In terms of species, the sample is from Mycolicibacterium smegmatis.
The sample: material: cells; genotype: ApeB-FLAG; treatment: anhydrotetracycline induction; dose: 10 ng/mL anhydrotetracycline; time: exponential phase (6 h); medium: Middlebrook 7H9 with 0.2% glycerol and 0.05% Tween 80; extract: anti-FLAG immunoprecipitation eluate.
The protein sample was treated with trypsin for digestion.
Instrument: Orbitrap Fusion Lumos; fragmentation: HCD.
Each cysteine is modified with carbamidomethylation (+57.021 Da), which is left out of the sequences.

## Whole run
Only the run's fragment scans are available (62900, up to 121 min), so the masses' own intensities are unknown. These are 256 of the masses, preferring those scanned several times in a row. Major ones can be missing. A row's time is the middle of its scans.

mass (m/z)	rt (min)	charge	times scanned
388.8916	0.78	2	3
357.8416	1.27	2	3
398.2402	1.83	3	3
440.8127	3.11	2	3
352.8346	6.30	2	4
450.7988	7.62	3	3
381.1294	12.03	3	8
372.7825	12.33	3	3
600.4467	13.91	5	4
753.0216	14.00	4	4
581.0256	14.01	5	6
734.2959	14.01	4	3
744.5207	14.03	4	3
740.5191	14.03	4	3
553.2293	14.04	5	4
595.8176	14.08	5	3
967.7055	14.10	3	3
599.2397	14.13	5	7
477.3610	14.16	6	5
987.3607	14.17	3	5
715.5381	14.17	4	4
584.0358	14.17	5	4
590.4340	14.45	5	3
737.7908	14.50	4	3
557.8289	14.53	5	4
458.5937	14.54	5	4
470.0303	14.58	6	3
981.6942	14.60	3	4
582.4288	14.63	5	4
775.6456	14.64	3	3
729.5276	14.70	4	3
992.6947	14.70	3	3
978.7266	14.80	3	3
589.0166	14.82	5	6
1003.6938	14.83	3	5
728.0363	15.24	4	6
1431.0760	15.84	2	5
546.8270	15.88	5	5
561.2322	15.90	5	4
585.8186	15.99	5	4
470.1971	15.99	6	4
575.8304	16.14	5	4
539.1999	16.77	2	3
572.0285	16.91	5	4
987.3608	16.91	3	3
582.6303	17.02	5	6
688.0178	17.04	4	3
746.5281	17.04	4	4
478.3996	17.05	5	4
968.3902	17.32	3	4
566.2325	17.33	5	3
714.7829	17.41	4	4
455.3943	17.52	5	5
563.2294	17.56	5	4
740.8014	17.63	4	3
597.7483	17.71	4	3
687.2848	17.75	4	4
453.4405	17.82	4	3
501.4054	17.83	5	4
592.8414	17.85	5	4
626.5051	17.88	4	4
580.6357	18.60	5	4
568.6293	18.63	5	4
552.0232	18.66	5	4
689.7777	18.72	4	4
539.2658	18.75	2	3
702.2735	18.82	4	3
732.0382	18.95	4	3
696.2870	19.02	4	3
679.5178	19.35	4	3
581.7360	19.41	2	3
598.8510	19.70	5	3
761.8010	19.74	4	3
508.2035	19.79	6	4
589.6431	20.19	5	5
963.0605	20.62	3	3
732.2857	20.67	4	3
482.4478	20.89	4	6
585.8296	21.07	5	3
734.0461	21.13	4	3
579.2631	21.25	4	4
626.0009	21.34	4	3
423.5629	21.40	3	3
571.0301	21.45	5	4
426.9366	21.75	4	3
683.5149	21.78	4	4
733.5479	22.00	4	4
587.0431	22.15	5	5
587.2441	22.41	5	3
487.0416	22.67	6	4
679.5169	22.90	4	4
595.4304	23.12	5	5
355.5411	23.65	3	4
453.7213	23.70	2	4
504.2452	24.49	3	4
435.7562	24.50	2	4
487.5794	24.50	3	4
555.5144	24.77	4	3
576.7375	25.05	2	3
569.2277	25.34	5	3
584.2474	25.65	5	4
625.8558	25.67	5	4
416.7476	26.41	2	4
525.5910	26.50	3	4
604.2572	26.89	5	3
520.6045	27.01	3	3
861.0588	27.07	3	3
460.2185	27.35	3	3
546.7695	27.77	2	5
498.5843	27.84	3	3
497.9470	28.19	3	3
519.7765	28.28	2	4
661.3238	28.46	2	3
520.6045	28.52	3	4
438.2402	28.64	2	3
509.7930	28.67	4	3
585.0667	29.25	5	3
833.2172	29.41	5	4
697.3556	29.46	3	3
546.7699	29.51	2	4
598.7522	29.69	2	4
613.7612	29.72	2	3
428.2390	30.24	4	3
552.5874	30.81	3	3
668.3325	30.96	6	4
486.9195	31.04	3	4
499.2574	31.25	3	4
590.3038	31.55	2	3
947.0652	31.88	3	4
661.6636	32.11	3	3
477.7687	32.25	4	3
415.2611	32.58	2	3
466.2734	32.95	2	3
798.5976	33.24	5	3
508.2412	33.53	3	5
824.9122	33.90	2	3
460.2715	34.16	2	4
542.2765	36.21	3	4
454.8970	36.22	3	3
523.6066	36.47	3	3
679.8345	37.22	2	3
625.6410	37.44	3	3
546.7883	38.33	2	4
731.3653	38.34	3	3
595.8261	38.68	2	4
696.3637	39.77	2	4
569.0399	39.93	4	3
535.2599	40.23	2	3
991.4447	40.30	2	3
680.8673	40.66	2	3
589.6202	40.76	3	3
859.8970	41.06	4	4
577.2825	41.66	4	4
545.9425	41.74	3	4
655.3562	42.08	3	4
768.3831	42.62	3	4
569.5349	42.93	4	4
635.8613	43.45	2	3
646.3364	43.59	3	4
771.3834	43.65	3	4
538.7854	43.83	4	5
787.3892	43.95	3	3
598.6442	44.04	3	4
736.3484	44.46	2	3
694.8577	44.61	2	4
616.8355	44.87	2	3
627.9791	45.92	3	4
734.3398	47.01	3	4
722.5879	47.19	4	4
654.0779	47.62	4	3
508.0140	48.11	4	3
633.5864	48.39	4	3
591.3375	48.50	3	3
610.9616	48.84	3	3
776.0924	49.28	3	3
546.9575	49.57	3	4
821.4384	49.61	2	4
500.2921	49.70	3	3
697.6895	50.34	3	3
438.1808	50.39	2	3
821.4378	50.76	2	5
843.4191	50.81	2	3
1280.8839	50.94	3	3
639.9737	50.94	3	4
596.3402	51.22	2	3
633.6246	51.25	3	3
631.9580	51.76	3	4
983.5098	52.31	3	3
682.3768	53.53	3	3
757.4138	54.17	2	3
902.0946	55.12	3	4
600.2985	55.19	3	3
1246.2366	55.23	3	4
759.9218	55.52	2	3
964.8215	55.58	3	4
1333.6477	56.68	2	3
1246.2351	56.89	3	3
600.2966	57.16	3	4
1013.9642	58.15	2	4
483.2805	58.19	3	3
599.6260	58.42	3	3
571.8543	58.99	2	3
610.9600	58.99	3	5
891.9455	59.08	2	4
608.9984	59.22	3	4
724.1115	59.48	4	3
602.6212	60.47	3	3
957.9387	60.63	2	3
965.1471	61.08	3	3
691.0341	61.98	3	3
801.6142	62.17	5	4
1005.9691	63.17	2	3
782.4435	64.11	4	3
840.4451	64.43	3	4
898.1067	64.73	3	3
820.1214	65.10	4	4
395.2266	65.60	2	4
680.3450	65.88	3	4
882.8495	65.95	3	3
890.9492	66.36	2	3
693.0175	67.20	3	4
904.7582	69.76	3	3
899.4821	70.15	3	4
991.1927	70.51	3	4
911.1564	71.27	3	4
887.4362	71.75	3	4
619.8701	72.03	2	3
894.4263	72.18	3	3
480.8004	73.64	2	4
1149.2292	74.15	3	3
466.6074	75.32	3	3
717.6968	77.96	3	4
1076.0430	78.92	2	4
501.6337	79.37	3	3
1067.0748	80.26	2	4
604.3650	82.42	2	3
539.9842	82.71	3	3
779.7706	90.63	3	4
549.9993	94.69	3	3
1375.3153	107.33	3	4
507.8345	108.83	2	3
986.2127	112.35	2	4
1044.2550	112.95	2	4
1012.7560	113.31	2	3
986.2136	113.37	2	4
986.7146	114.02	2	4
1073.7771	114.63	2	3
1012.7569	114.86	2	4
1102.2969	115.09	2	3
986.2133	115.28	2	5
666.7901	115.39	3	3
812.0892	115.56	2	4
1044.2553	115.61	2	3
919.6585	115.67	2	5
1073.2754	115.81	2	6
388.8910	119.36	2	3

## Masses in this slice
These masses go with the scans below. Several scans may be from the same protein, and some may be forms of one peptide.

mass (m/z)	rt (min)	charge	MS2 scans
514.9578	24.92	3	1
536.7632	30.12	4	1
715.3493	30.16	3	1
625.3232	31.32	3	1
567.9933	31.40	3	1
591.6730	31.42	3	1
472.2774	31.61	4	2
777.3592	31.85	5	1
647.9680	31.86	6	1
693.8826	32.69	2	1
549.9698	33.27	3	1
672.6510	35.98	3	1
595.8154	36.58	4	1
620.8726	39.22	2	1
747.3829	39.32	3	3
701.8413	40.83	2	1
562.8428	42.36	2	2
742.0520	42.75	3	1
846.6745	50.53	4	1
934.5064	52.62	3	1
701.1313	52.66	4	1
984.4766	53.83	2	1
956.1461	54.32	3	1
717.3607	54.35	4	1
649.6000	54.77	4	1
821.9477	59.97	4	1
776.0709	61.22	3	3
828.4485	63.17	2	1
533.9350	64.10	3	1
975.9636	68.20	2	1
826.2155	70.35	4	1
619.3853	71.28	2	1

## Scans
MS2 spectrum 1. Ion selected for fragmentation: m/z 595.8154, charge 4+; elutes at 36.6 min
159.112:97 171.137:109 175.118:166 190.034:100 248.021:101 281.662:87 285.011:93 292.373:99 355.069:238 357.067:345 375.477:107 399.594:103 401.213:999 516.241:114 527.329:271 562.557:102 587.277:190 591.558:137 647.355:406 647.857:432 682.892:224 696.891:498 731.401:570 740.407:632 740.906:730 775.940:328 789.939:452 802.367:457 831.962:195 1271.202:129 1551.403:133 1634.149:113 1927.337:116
Candidates:
1) RGITVLGDRPPMVSVTNADPER [0.90]
Fragment ions:
mz,ion
175.118,y1
401.213,y3
516.241,y4
527.329,b5
587.277,y5
591.558,parent-NH3++++
647.355,b12++
647.857,b12++ iso1
696.891,b13++
731.401,b14-H2O++
740.407,b14++
740.906,b14++ iso1
789.939,b15++
802.367,y7

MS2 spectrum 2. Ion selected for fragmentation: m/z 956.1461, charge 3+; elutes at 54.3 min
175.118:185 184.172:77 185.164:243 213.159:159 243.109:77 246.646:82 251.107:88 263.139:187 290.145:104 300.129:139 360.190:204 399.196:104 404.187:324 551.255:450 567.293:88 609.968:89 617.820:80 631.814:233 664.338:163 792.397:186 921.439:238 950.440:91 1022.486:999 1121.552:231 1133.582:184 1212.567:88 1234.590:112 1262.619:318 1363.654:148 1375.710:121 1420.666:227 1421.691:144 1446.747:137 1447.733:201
Candidates:
1) IVAAAANAGHWAELAGGGQVTEQIFNDR [0.99]
Fragment ions:
mz,ion
175.118,y1
185.164,a2
213.159,b2
243.109,int(NAG)
290.145,y2
300.129,int(GGGQ)
404.187,y3
551.255,y4
567.293,b12++
631.814,b13++
664.338,y5
792.397,y6
921.439,y7
1022.486,y8
1121.552,y9
1133.582,b12
1212.567,y23-NH3++
1262.619,b13
1363.654,y12
1375.710,b14
1420.666,y13
1446.747,b15

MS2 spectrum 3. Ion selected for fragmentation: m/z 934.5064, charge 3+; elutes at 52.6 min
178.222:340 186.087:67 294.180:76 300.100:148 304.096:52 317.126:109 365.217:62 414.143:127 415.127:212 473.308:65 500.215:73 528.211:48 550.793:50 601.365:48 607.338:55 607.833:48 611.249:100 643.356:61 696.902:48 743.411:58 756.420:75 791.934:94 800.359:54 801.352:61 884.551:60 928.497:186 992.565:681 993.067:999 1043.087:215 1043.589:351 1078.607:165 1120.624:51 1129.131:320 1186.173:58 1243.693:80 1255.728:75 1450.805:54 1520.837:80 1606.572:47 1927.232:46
Candidates:
1) QGMDLTATPPVAVAGHSQGVLAVQALAAK [0.90]
Fragment ions:
mz,ion
186.087,b2
294.180,int(PPV)
300.100,b3-NH3
304.096,int(GMD)
317.126,b3
365.217,int(PPVA)
414.143,b4-H2O
415.127,b4-NH3
473.308,y5
528.211,b5-NH3
601.365,y6
696.902,y14++
800.359,b8-H2O
884.551,y9
928.497,parent-H2O+++
992.565,y21++
993.067,y21++ iso1
1043.087,y22++
1043.589,y22++ iso1
1078.607,y23++
1120.624,y24-NH3++
1129.131,y24++
1255.728,y13
1520.837,y16

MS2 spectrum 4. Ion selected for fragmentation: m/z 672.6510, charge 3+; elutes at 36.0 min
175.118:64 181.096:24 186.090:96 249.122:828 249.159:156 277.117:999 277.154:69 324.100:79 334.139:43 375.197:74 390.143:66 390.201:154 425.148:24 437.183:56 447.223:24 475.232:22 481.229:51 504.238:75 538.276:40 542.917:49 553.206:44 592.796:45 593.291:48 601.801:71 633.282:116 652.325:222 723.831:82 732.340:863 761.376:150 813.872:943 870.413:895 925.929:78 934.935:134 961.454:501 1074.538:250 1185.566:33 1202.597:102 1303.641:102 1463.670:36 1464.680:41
Candidates:
1) FELYCTQIAEKEEAER [0.99]
Fragment ions:
mz,ion
175.118,y1
249.122,a2
249.159,int(LY-CO)
277.117,b2
277.154,int(LY)
324.100,int(YC)
375.197,y3
390.143,int(CTQ)
390.201,b3
425.148,int(YCT)
437.183,int(LYC)
481.229,y8++
504.238,y4
542.917,y13+++
553.206,int(YCTQ)
592.796,y10-H2O++
593.291,y10-NH3++
601.801,y10++
633.282,y5
652.325,y11++
723.831,y12-NH3++
732.340,y12++
761.376,y6
813.872,y13++
870.413,y14++
925.929,y15-H2O++
934.935,y15++
961.454,y8
1074.538,y9
1185.566,y10-NH3
1202.597,y10
1303.641,y11
1463.670,y12
1464.680,y12 iso1

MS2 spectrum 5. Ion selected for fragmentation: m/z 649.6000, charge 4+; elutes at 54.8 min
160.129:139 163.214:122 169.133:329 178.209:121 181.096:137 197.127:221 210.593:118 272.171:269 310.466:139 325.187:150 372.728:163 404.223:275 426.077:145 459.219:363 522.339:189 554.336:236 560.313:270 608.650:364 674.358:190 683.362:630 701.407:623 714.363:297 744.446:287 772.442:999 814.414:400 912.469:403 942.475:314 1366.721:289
Candidates:
1) LRGGAVFAPVFDPVQVEVGFHTPR [0.90]
Fragment ions:
mz,ion
169.133,int(PV-CO)
197.127,int(PV)
272.171,y2
325.187,int(PVQ)
459.219,int(PVFD)
554.336,b6
608.650,y16+++
674.358,y12-H2O++
683.362,y12++
701.407,b7
714.363,y6
744.446,a8
772.442,b8
814.414,y14++
912.469,y16++
942.475,y8

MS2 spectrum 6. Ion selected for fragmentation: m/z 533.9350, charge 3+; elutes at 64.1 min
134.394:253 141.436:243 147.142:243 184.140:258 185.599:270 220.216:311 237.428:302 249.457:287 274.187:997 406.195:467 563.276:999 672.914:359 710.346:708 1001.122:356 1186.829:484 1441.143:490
Candidates:
1) IYELLEEFSSDVR [0.90]
Fragment ions:
mz,ion
274.187,y2
406.195,b3
563.276,y5
710.346,y6

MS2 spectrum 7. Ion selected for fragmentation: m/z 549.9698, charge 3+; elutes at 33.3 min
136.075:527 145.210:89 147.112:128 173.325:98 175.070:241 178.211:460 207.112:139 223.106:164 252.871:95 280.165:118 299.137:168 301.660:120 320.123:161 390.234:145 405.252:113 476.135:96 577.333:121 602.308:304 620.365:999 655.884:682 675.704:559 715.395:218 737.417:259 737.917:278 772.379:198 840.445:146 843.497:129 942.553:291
Candidates:
1) SSYAPTVVKLPDGSVK [0.99]
Fragment ions:
mz,ion
136.075,imm(Y)
147.112,y1
175.070,b2
301.660,y6++
320.123,b3-H2O
390.234,y4
602.308,y6
620.365,y12++
655.884,y13++
715.395,y7
737.417,y14++
737.917,y14++ iso1
942.553,y9

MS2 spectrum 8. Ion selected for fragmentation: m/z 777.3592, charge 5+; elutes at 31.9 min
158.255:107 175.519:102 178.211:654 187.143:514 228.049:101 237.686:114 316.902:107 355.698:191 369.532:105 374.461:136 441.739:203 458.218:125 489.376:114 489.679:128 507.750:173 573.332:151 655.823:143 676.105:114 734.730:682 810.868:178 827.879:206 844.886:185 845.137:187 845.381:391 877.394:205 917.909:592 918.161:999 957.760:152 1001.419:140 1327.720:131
Candidates:
1) TIYEHDRVPAGWNDESGSDRTADGNAADTAHALVDR [0.60]
Fragment ions:
mz,ion
187.143,a2
355.698,y6++
441.739,y8++
458.218,b7++
507.750,b8++
573.332,y5
655.823,y13++
827.879,b14++

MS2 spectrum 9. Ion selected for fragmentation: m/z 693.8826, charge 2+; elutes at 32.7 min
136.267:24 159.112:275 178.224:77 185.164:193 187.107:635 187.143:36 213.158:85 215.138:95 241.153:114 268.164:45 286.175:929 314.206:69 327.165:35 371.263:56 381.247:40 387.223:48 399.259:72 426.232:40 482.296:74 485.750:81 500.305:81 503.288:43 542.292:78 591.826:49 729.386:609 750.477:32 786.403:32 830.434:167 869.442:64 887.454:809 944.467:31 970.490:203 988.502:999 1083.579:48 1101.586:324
Candidates:
1) SVVITGTPEQLSR [0.99]
Fragment ions:
mz,ion
159.112,a2
185.164,int(VI-CO)
187.107,b2
187.143,int(IT-CO)
213.158,int(VI)
215.138,int(IT)
268.164,b3-H2O
286.175,b3
314.206,int(VIT)
371.263,a4
381.247,b4-H2O
399.259,b4
482.296,b5-H2O
485.750,y9-H2O++
500.305,b5
503.288,y4
542.292,y10-H2O++
591.826,y11-H2O++
729.386,y6
830.434,y7
869.442,y8-H2O
887.454,y8
970.490,y9-H2O
988.502,y9
1083.579,y10-H2O
1101.586,y10

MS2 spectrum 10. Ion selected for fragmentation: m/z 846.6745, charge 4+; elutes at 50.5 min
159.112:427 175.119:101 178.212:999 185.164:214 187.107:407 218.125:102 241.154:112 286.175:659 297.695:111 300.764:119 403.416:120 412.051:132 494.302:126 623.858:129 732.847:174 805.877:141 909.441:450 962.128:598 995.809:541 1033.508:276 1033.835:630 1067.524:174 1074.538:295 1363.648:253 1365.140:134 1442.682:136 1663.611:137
Candidates:
1) SVVITGTPEQLSRFELYCTQIAEKEEAER [0.90]
Fragment ions:
mz,ion
159.112,a2
175.119,y1
187.107,b2
286.175,b3
909.441,y22+++
962.128,y24+++
995.809,y25+++
1033.508,y26+++
1033.835,y26+++ iso1
1074.538,y9
1363.648,y22++
1442.682,y24++

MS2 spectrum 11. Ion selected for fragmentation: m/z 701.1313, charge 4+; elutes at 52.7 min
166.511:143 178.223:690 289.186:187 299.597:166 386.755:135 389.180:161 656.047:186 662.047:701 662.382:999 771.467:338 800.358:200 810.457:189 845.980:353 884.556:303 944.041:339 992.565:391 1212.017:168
Candidates:
1) QGMDLTATPPVAVAGHSQGVLAVQALAAK [0.90]
Fragment ions:
mz,ion
289.186,y3
662.047,y21+++
662.382,y21+++ iso1
771.467,y8
800.358,b8-H2O
810.457,y17++
845.980,y18++
884.556,y9
944.041,y20++
992.565,y21++

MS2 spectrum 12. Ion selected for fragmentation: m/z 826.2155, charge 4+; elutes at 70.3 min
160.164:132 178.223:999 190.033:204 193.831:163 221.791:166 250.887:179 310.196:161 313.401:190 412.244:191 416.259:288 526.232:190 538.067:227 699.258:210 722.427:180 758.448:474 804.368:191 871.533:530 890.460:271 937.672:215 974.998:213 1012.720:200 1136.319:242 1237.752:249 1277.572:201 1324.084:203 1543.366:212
Candidates:
1) ALAAEEPVPSDKQLTSAAVSVPGVLLTQIAAVR [0.60]
Fragment ions:
mz,ion
416.259,y4
758.448,y7
871.533,y8
890.460,b18++
974.998,b20-NH3++
1237.752,y12

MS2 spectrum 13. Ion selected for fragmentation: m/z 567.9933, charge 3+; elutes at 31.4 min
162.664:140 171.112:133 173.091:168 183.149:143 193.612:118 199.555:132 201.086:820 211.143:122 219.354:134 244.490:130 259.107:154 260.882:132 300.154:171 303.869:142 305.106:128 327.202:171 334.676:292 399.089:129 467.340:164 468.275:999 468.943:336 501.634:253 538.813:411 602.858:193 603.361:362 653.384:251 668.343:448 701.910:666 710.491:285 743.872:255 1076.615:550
Candidates:
1) AEVPTKPVIVHIEGGR [0.90]
Fragment ions:
mz,ion
173.091,a2
201.086,b2
300.154,b3
327.202,int(PTK)
334.676,y6++
468.275,b9++
538.813,y10++
602.858,y11++
653.384,y12++
668.343,y6
701.910,y13++
1076.615,y10

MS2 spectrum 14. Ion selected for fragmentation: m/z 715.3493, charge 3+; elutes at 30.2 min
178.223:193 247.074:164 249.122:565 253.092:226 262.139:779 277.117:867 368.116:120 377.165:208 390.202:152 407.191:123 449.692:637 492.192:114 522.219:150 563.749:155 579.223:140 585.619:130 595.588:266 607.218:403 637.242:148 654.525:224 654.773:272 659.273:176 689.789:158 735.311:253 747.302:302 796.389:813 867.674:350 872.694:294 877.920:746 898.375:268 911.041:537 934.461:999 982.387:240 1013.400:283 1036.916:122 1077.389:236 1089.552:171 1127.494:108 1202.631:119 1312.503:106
Against scan 4, the neutral mass is about 128.09 Da heavier. Recurring here: that scan's b2 and b3. Moved by the same mass, divided by the ion's charge: that scan's y8 to 1089.552 (y9 here), y9 to 1202.631 (y10 here), y12++ to 796.389 (y13++ here), y13++ to 877.920 (y14++ here), y13+++ to 585.619 (y14+++ here).
Candidates:
1) FELYCTQIAEKEEAERK [0.90]
Fragment ions:
mz,ion
249.122,a2
277.117,b2
390.202,b3
585.619,y14+++
796.389,y13++
877.920,y14++
934.461,y15++
1089.552,y9
1202.631,y10

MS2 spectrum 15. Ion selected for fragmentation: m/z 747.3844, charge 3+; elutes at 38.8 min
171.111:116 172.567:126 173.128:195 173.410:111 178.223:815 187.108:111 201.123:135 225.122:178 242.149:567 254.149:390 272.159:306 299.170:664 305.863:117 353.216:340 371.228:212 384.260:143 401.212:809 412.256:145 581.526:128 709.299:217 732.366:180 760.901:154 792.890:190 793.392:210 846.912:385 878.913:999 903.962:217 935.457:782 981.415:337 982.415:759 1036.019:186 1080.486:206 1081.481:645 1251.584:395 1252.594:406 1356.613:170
Candidates:
1) GITVLGDRPPM(+15.99)VSVTNADPER [0.90]
Fragment ions:
mz,ion
171.111,b2
254.149,b3-H2O
272.159,b3
353.216,b4-H2O
371.228,b4
401.212,y3
792.890,y14++
793.392,y14++ iso1
846.912,y16-CH4SO++
878.913,y16++
935.457,y17++

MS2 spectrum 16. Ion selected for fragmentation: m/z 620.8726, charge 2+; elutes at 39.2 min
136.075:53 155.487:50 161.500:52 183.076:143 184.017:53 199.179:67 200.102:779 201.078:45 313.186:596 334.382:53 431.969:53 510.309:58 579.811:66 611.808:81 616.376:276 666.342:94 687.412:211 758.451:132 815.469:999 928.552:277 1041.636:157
Candidates:
1) AQLIGAAGTLVAR [0.99]
Fragment ions:
mz,ion
183.076,b2-NH3
200.102,b2
313.186,b3
616.376,y6
687.412,y7
758.451,y8
815.469,y9
928.552,y10
1041.636,y11

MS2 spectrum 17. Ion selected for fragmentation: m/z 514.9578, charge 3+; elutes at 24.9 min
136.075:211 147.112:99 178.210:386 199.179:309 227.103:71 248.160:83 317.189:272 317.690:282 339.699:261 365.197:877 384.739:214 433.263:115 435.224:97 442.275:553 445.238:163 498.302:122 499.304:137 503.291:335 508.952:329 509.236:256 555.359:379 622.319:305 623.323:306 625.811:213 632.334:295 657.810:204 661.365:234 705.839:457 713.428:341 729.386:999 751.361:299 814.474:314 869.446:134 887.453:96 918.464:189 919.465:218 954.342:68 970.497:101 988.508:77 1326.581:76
Compared with scan 9, this peptide measures about 156.10 Da heavier. Recurring here: scan 9's y4, y6, y8 and y9. Moved by the same mass: scan 9's b3 to 442.275 (b4 here), b4 to 555.359 (b5 here).
Candidates:
1) RSVVITGTPEQLSR [0.99]
Fragment ions:
mz,ion
227.103,int(PE)
365.197,y6++
435.224,y8-H2O++
442.275,b4
503.291,y4
508.952,parent-H2O+++
555.359,b5
632.334,y5
713.428,b7
729.386,y6
814.474,b8
869.446,y8-H2O
887.453,y8
970.497,y9-H2O
988.508,y9

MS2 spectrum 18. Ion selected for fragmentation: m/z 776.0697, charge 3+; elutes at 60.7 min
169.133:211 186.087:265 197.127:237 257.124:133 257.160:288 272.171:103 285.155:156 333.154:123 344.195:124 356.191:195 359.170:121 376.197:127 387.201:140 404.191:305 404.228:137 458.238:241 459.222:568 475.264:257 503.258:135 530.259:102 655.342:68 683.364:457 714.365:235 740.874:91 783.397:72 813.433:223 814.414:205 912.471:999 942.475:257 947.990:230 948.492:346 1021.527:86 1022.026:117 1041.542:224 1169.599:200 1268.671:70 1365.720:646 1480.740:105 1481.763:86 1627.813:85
Compared with scan 5, the neutral mass is about 269.18 Da lighter. Shared peaks include that scan's y2, y6, y8, y12++, y14++ and y16++. Moved by the same mass: scan 5's b6 to 285.155 (b4 here), b8 to 503.258 (b6 here).
Candidates:
1) GGAVFAPVFDPVQVEVGFHTPR [0.99]
Fragment ions:
mz,ion
169.133,int(PV-CO)
186.087,b3
197.127,int(PV)
257.160,a4
272.171,y2
285.155,b4
344.195,int(PVF)
356.191,y3-NH3
459.222,int(PVFD)
475.264,a6
503.258,b6
655.342,int(PVFDPV)
683.364,y12++
714.365,y6
740.874,y13++
813.433,y7
814.414,y14++
912.471,y16++
942.475,y8
947.990,y17++
948.492,y17++ iso1
1021.527,y18++
1022.026,y18++ iso1
1041.542,y9
1169.599,y10
1268.671,y11
1365.720,y12
1480.740,y13
1627.813,y14

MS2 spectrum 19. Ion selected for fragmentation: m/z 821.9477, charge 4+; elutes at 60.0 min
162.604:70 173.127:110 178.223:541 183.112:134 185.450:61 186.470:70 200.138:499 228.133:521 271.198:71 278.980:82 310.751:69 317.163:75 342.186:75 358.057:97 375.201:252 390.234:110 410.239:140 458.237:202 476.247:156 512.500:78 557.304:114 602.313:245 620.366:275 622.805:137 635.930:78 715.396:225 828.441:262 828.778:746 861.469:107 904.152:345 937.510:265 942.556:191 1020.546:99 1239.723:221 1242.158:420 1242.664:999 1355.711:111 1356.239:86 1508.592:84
Against scan 7, this peptide measures about 1636.87 Da heavier. Recurring here: that scan's y4, y6, y7, y9 and y12++.
Candidates:
1) NLFTVGAVPEVARPWSSYAPTVVKLPDGSVK [0.90]
Fragment ions:
mz,ion
200.138,a2
228.133,b2
375.201,b3
390.234,y4
458.237,b4-H2O
476.247,b4
557.304,b5-H2O
602.313,y6
620.366,y12++
715.396,y7
828.441,y23+++
828.778,y23+++ iso1
861.469,y24+++
904.152,y26+++
942.556,y9
1239.723,y12
1242.158,y23++
1242.664,y23++ iso1
1355.711,y26++

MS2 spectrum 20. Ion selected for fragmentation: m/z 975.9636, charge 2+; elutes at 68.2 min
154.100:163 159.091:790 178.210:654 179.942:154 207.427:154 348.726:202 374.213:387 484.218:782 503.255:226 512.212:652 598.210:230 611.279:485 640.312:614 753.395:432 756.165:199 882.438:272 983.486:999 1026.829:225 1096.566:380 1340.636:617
Candidates:
1) (-17.03)-QVDWVDEITELHEAGAR [0.99]
Fragment ions:
mz,ion
159.091,imm(W)
374.213,y4
484.218,a4
503.255,y5
512.212,b4
611.279,b5
640.312,y6
753.395,y7
882.438,y8
983.486,y9
1096.566,y10
1340.636,y12

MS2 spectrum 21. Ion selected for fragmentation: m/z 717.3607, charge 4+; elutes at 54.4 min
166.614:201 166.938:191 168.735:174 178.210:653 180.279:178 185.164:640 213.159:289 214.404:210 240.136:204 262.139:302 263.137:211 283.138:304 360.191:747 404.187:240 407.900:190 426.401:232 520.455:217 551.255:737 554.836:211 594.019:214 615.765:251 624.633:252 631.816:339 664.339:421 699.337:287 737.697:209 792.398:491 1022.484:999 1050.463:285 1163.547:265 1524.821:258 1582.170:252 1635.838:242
The same neutral mass as scan 2, at another charge and at about the same time. The peaks in common include scan 2's b2, b13++, y3, y4, y5, y6 and y8.
Candidates:
1) IVAAAANAGHWAELAGGGQVTEQIFNDR [0.90]
Fragment ions:
mz,ion
185.164,a2
213.159,b2
404.187,y3
551.255,y4
631.816,b13++
664.339,y5
792.398,y6
1022.484,y8

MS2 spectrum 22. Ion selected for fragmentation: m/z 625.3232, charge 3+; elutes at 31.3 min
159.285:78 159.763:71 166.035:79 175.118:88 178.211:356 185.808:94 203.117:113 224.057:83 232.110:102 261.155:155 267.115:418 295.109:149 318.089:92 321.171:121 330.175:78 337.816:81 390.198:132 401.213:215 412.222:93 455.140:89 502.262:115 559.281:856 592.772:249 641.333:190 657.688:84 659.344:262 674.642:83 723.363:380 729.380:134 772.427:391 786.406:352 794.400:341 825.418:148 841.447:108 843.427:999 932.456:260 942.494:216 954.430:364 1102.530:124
Candidates:
1) SRSNITICVGGGIGTPER [0.99]
Fragment ions:
mz,ion
175.118,y1
321.171,b6-H2O++
330.175,b6++
401.213,y3
502.262,y4
559.281,y5
641.333,b6-H2O
659.344,b6
729.380,y7
772.427,b7
786.406,y8
825.418,y9-H2O
843.427,y9
932.456,b8
942.494,y10
1102.530,y11

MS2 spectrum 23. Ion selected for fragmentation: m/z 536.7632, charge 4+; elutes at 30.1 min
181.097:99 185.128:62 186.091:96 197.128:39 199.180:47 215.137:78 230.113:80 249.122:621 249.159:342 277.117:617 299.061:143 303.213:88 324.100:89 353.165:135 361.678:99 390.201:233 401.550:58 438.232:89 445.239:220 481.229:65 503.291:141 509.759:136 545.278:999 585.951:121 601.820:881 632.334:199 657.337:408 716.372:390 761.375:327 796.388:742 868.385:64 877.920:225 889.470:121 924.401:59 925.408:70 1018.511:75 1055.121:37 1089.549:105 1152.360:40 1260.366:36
Same neutral mass as scan 14, at another charge and at about the same time. The peaks in common include that scan's b2, b3, y9, y13++ and y14++.
Candidates:
1) FELYCTQIAEKEEAERK [0.99]
Fragment ions:
mz,ion
185.128,int(IA)
230.113,int(TQ)
249.122,a2
277.117,b2
303.213,y2
324.100,int(YC)
390.201,b3
401.550,y10+++
445.239,y7++
503.291,y4
509.759,y8++
545.278,y9++
601.820,y10++
632.334,y5
657.337,y11-NH3++
716.372,y12++
761.375,y6
796.388,y13++
877.920,y14++
889.470,y7
1018.511,y8
1089.549,y9

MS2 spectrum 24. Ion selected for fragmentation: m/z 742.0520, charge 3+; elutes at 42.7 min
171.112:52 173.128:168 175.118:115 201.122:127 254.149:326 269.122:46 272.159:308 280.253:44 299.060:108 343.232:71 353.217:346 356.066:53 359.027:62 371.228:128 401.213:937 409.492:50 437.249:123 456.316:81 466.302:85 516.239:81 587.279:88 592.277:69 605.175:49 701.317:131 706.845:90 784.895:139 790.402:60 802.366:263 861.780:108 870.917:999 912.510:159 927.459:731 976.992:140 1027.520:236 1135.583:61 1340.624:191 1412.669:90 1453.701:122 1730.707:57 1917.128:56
Relative to scan 15, the neutral mass is about 16.00 Da lighter. Shared peaks include scan 15's b2, b3, b4 and y3. Shifted by that mass, divided by the ion's charge: that scan's y14++ to 784.895, y16++ to 870.917, y17++ to 927.459.
Candidates:
1) GITVLGDRPPMVSVTNADPER [0.99]
Fragment ions:
mz,ion
171.112,b2
173.128,int(TV-CO)
175.118,y1
201.122,int(TV)
254.149,b3-H2O
272.159,b3
343.232,a4
353.217,b4-H2O
371.228,b4
401.213,y3
466.302,b5-H2O
516.239,y4
587.279,y5
701.317,y6
706.845,y13++
784.895,y14++
802.366,y7
870.917,y16++
927.459,y17++
976.992,y18++
1027.520,y19++
1412.669,y13

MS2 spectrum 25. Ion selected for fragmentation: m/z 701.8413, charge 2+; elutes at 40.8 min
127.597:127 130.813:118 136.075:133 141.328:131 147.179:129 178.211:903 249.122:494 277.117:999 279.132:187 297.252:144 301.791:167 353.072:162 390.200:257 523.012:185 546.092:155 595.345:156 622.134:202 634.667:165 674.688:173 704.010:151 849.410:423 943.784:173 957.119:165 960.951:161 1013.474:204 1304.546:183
Candidates:
1) FELYCTQIAEK as its M+1 isotope [0.60]
Fragment ions:
mz,ion
136.075,imm(Y)
249.122,a2
277.117,b2
390.200,b3
849.410,y7

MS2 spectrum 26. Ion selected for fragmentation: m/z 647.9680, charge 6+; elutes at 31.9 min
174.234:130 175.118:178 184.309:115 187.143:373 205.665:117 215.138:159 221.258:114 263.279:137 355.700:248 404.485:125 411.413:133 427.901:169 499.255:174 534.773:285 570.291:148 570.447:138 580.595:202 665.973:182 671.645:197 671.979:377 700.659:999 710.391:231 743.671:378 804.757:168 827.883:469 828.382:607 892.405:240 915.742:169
Candidates:
1) TIYEHDRVPAGWNDESGSDRTADGNAADTAHALVDR [0.90]
Fragment ions:
mz,ion
175.118,y1
187.143,a2
215.138,b2
355.700,y6++
499.255,y9++
534.773,y10++
570.291,y11++
671.645,y20+++
671.979,y20+++ iso1
700.659,y21+++
710.391,y6
743.671,y22+++
827.883,b14++
828.382,b14++ iso1
892.405,b15++

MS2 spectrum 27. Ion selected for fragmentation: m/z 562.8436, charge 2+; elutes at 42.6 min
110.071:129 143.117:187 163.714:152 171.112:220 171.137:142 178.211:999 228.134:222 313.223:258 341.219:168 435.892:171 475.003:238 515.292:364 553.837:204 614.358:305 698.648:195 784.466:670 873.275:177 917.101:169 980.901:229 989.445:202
Candidates:
1) GLGIGIVPAATR [0.90]
Fragment ions:
mz,ion
143.117,a2
171.112,b2
228.134,b3
313.223,a4
341.219,b4
515.292,y5
553.837,parent-H2O++
614.358,y6
784.466,y8

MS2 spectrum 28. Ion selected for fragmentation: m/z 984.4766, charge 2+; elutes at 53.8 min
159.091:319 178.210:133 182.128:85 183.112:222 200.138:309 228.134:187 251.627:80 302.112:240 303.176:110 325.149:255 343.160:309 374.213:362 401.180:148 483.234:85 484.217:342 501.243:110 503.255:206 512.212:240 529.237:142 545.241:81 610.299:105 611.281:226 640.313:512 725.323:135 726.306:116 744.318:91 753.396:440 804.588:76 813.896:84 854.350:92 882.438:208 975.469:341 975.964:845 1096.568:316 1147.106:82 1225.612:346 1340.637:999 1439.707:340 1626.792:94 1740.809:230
Relative to scan 20, this peptide measures about 17.03 Da heavier. Shared peaks include scan 20's y4, y5, y6, y7, y8, y10 and y12. Shifted by that mass: scan 20's b4 to 529.237.
Candidates:
1) QVDWVDEITELHEAGAR [0.99]
Fragment ions:
mz,ion
159.091,imm(W)
200.138,a2
228.134,b2
302.112,int(DW)
303.176,y3
325.149,b3-H2O
343.160,b3
374.213,y4
401.180,int(VDW)
501.243,a4
503.255,y5
512.212,b4-NH3
529.237,b4
610.299,b5-H2O
611.281,b5-NH3
640.313,y6
725.323,b6-H2O
726.306,b6-NH3
753.396,y7
882.438,y8
975.469,parent-H2O++
975.964,parent-NH3++
1096.568,y10
1225.612,y11
1340.637,y12
1439.707,y13
1740.809,y15

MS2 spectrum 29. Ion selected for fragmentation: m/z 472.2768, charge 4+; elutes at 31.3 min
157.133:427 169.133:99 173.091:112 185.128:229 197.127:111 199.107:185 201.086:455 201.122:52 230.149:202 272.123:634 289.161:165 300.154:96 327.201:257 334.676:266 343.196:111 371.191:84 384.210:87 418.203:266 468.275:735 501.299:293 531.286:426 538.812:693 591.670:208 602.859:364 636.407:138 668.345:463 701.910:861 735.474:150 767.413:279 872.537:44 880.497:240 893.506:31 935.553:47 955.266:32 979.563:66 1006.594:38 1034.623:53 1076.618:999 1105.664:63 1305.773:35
Against scan 13, the neutral mass is about 184.12 Da heavier. The peaks in common include scan 13's y6, y6++, y10, y10++, y11++ and y13++.
Candidates:
1) IAAEVPTKPVIVHIEGGR [0.99]
Fragment ions:
mz,ion
157.133,a2
169.133,int(VP-CO)
173.091,int(AE-CO)
185.128,b2
197.127,int(VP)
199.107,int(PT)
201.086,int(AE)
230.149,int(TK)
272.123,int(AAE)
289.161,y3
300.154,int(AEV)
327.201,int(PTK)
334.676,y6++
371.191,int(AAEV)
384.210,y7++
418.203,y4
468.275,y13+++
501.299,y14+++
531.286,y5
538.812,y10++
591.670,y17+++
602.859,y11++
636.407,int(PTKPVI)
668.345,y6
701.910,y13++
767.413,y7
880.497,y8
979.563,y9
1006.594,b10
1076.618,y10

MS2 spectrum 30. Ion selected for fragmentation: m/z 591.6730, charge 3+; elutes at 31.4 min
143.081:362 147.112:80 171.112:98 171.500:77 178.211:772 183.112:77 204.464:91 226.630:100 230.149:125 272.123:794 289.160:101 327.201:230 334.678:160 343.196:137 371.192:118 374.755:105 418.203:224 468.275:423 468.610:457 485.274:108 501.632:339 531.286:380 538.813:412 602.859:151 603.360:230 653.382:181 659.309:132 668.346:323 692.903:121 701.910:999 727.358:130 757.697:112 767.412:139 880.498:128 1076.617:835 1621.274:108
Against scan 13, this peptide measures about 71.04 Da heavier. Shared peaks include that scan's y6, y6++, y10, y10++, y11++, y12++ and y13++. Shifted by that mass: that scan's b2 to 272.123 (b3 here), b3 to 371.192 (b4 here).
Candidates:
1) AAEVPTKPVIVHIEGGR [0.99]
Fragment ions:
mz,ion
143.081,b2
230.149,int(TK)
272.123,b3
289.160,y3
327.201,int(PTK)
334.678,y6++
343.196,a4
371.192,b4
418.203,y4
531.286,y5
538.813,y10++
602.859,y11++
653.382,y12++
668.346,y6
692.903,y13-H2O++
701.910,y13++
767.412,y7
880.498,y8
1076.617,y10

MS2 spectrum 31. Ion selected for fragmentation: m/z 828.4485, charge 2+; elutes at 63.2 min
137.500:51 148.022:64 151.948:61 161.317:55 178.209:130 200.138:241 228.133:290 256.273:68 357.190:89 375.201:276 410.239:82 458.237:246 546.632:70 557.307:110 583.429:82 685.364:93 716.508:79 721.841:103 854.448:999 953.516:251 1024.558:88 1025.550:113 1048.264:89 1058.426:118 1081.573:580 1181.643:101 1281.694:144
Candidates:
1) NLFTVGAVPEVARPW [0.90]
Fragment ions:
mz,ion
200.138,a2
228.133,b2
357.190,b3-H2O
375.201,b3
458.237,b4-H2O
557.307,b5-H2O
685.364,b7-H2O
854.448,y7
953.516,y8
1024.558,y9
1081.573,y10
1281.694,y12

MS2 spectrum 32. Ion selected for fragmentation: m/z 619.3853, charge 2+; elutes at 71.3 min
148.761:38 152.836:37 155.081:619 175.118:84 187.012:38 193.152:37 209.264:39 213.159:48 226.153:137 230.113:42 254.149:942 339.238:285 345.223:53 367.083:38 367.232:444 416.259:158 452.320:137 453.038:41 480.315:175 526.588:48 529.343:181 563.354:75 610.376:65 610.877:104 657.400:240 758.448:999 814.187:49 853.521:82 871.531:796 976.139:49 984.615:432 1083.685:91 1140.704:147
Candidates:
1) PGVLLTQIAAVR [0.99]
Fragment ions:
mz,ion
155.081,b2
175.118,y1
213.159,int(VL)
226.153,a3
230.113,int(TQ)
254.149,b3
339.238,a4
345.223,y3
367.232,b4
416.259,y4
452.320,a5
480.315,b5
529.343,y5
563.354,b6-H2O
610.376,parent-H2O++
657.400,y6
758.448,y7
853.521,y8-H2O
871.531,y8
984.615,y9
1083.685,y10
1140.704,y11

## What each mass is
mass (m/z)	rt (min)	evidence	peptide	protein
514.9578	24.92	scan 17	RSVVITGTPEQLSR	Fatty acid synthase (I7GCU8)
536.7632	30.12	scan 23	FELYCTQIAEKEEAERK	Fatty acid synthase (I7GCU8)
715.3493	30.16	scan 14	FELYCTQIAEKEEAERK	Fatty acid synthase (I7GCU8)
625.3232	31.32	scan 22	SRSNITICVGGGIGTPER	Fatty acid synthase (I7GCU8)
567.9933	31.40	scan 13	AEVPTKPVIVHIEGGR	Fatty acid synthase (I7GCU8)
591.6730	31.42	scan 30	AAEVPTKPVIVHIEGGR	Fatty acid synthase (I7GCU8)
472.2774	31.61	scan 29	IAAEVPTKPVIVHIEGGR	Fatty acid synthase (I7GCU8)
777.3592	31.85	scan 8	TIYEHDRVPAGWNDESGSDRTADGNAADTAHALVDR (uncertain)	Fatty acid synthase (I7GCU8), if the peptide is right
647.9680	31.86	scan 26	TIYEHDRVPAGWNDESGSDRTADGNAADTAHALVDR	Fatty acid synthase (I7GCU8)
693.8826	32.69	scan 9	SVVITGTPEQLSR	Fatty acid synthase (I7GCU8)
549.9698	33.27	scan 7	SSYAPTVVKLPDGSVK	Fatty acid synthase (I7GCU8)
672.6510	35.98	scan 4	FELYCTQIAEKEEAER	Fatty acid synthase (I7GCU8)
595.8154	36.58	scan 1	RGITVLGDRPPMVSVTNADPER	Fatty acid synthase (I7GCU8)
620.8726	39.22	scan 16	AQLIGAAGTLVAR	Fatty acid synthase (I7GCU8)
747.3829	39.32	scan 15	GITVLGDRPPM(+15.99)VSVTNADPER	Fatty acid synthase (I7GCU8)
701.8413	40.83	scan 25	FELYCTQIAEK as its M+1 isotope (uncertain)	Fatty acid synthase (I7GCU8), if the peptide is right
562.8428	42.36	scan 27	GLGIGIVPAATR	Fatty acid synthase (I7GCU8)
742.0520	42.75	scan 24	GITVLGDRPPMVSVTNADPER	Fatty acid synthase (I7GCU8)
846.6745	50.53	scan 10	SVVITGTPEQLSRFELYCTQIAEKEEAER	Fatty acid synthase (I7GCU8)
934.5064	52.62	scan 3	QGMDLTATPPVAVAGHSQGVLAVQALAAK	Fatty acid synthase (I7GCU8)
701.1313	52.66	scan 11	QGMDLTATPPVAVAGHSQGVLAVQALAAK	Fatty acid synthase (I7GCU8)
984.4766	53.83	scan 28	QVDWVDEITELHEAGAR	Fatty acid synthase (I7GCU8)
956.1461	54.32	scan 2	IVAAAANAGHWAELAGGGQVTEQIFNDR	Fatty acid synthase (I7GCU8)
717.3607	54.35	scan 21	IVAAAANAGHWAELAGGGQVTEQIFNDR	Fatty acid synthase (I7GCU8)
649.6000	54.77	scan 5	LRGGAVFAPVFDPVQVEVGFHTPR	Fatty acid synthase (I7GCU8)
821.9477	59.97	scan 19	NLFTVGAVPEVARPWSSYAPTVVKLPDGSVK	Fatty acid synthase (I7GCU8)
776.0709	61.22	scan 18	GGAVFAPVFDPVQVEVGFHTPR	Fatty acid synthase (I7GCU8)
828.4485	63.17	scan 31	NLFTVGAVPEVARPW	Fatty acid synthase (I7GCU8)
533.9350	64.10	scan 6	IYELLEEFSSDVR	Fatty acid synthase (I7GCU8)
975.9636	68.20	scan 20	(-17.03)-QVDWVDEITELHEAGAR	Fatty acid synthase (I7GCU8)
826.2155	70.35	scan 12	ALAAEEPVPSDKQLTSAAVSVPGVLLTQIAAVR (uncertain)	Fatty acid synthase (I7GCU8), if the peptide is right
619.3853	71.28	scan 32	PGVLLTQIAAVR	Fatty acid synthase (I7GCU8)

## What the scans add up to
- Scans 1, 2, 3, 4, 5, 6, 7, 9, 10, 11, 13, 14, 15, 16, 17, 18, 19, 20, 21, 22, 23, 24, 26, 27, 28, 29, 30, 31 and 32: 24 peptides of Fatty acid synthase (MSMEI_4637, I7GCU8). These scans cover residues 2-37, 127-138, 143-171, 182-194, 196-230, 244-274, 277-300, 333-349, 370-381, 386-416, 444-471, 563-580 and 603-620 of its 3089 residues. Scans 8, 12 and 25 may belong here too.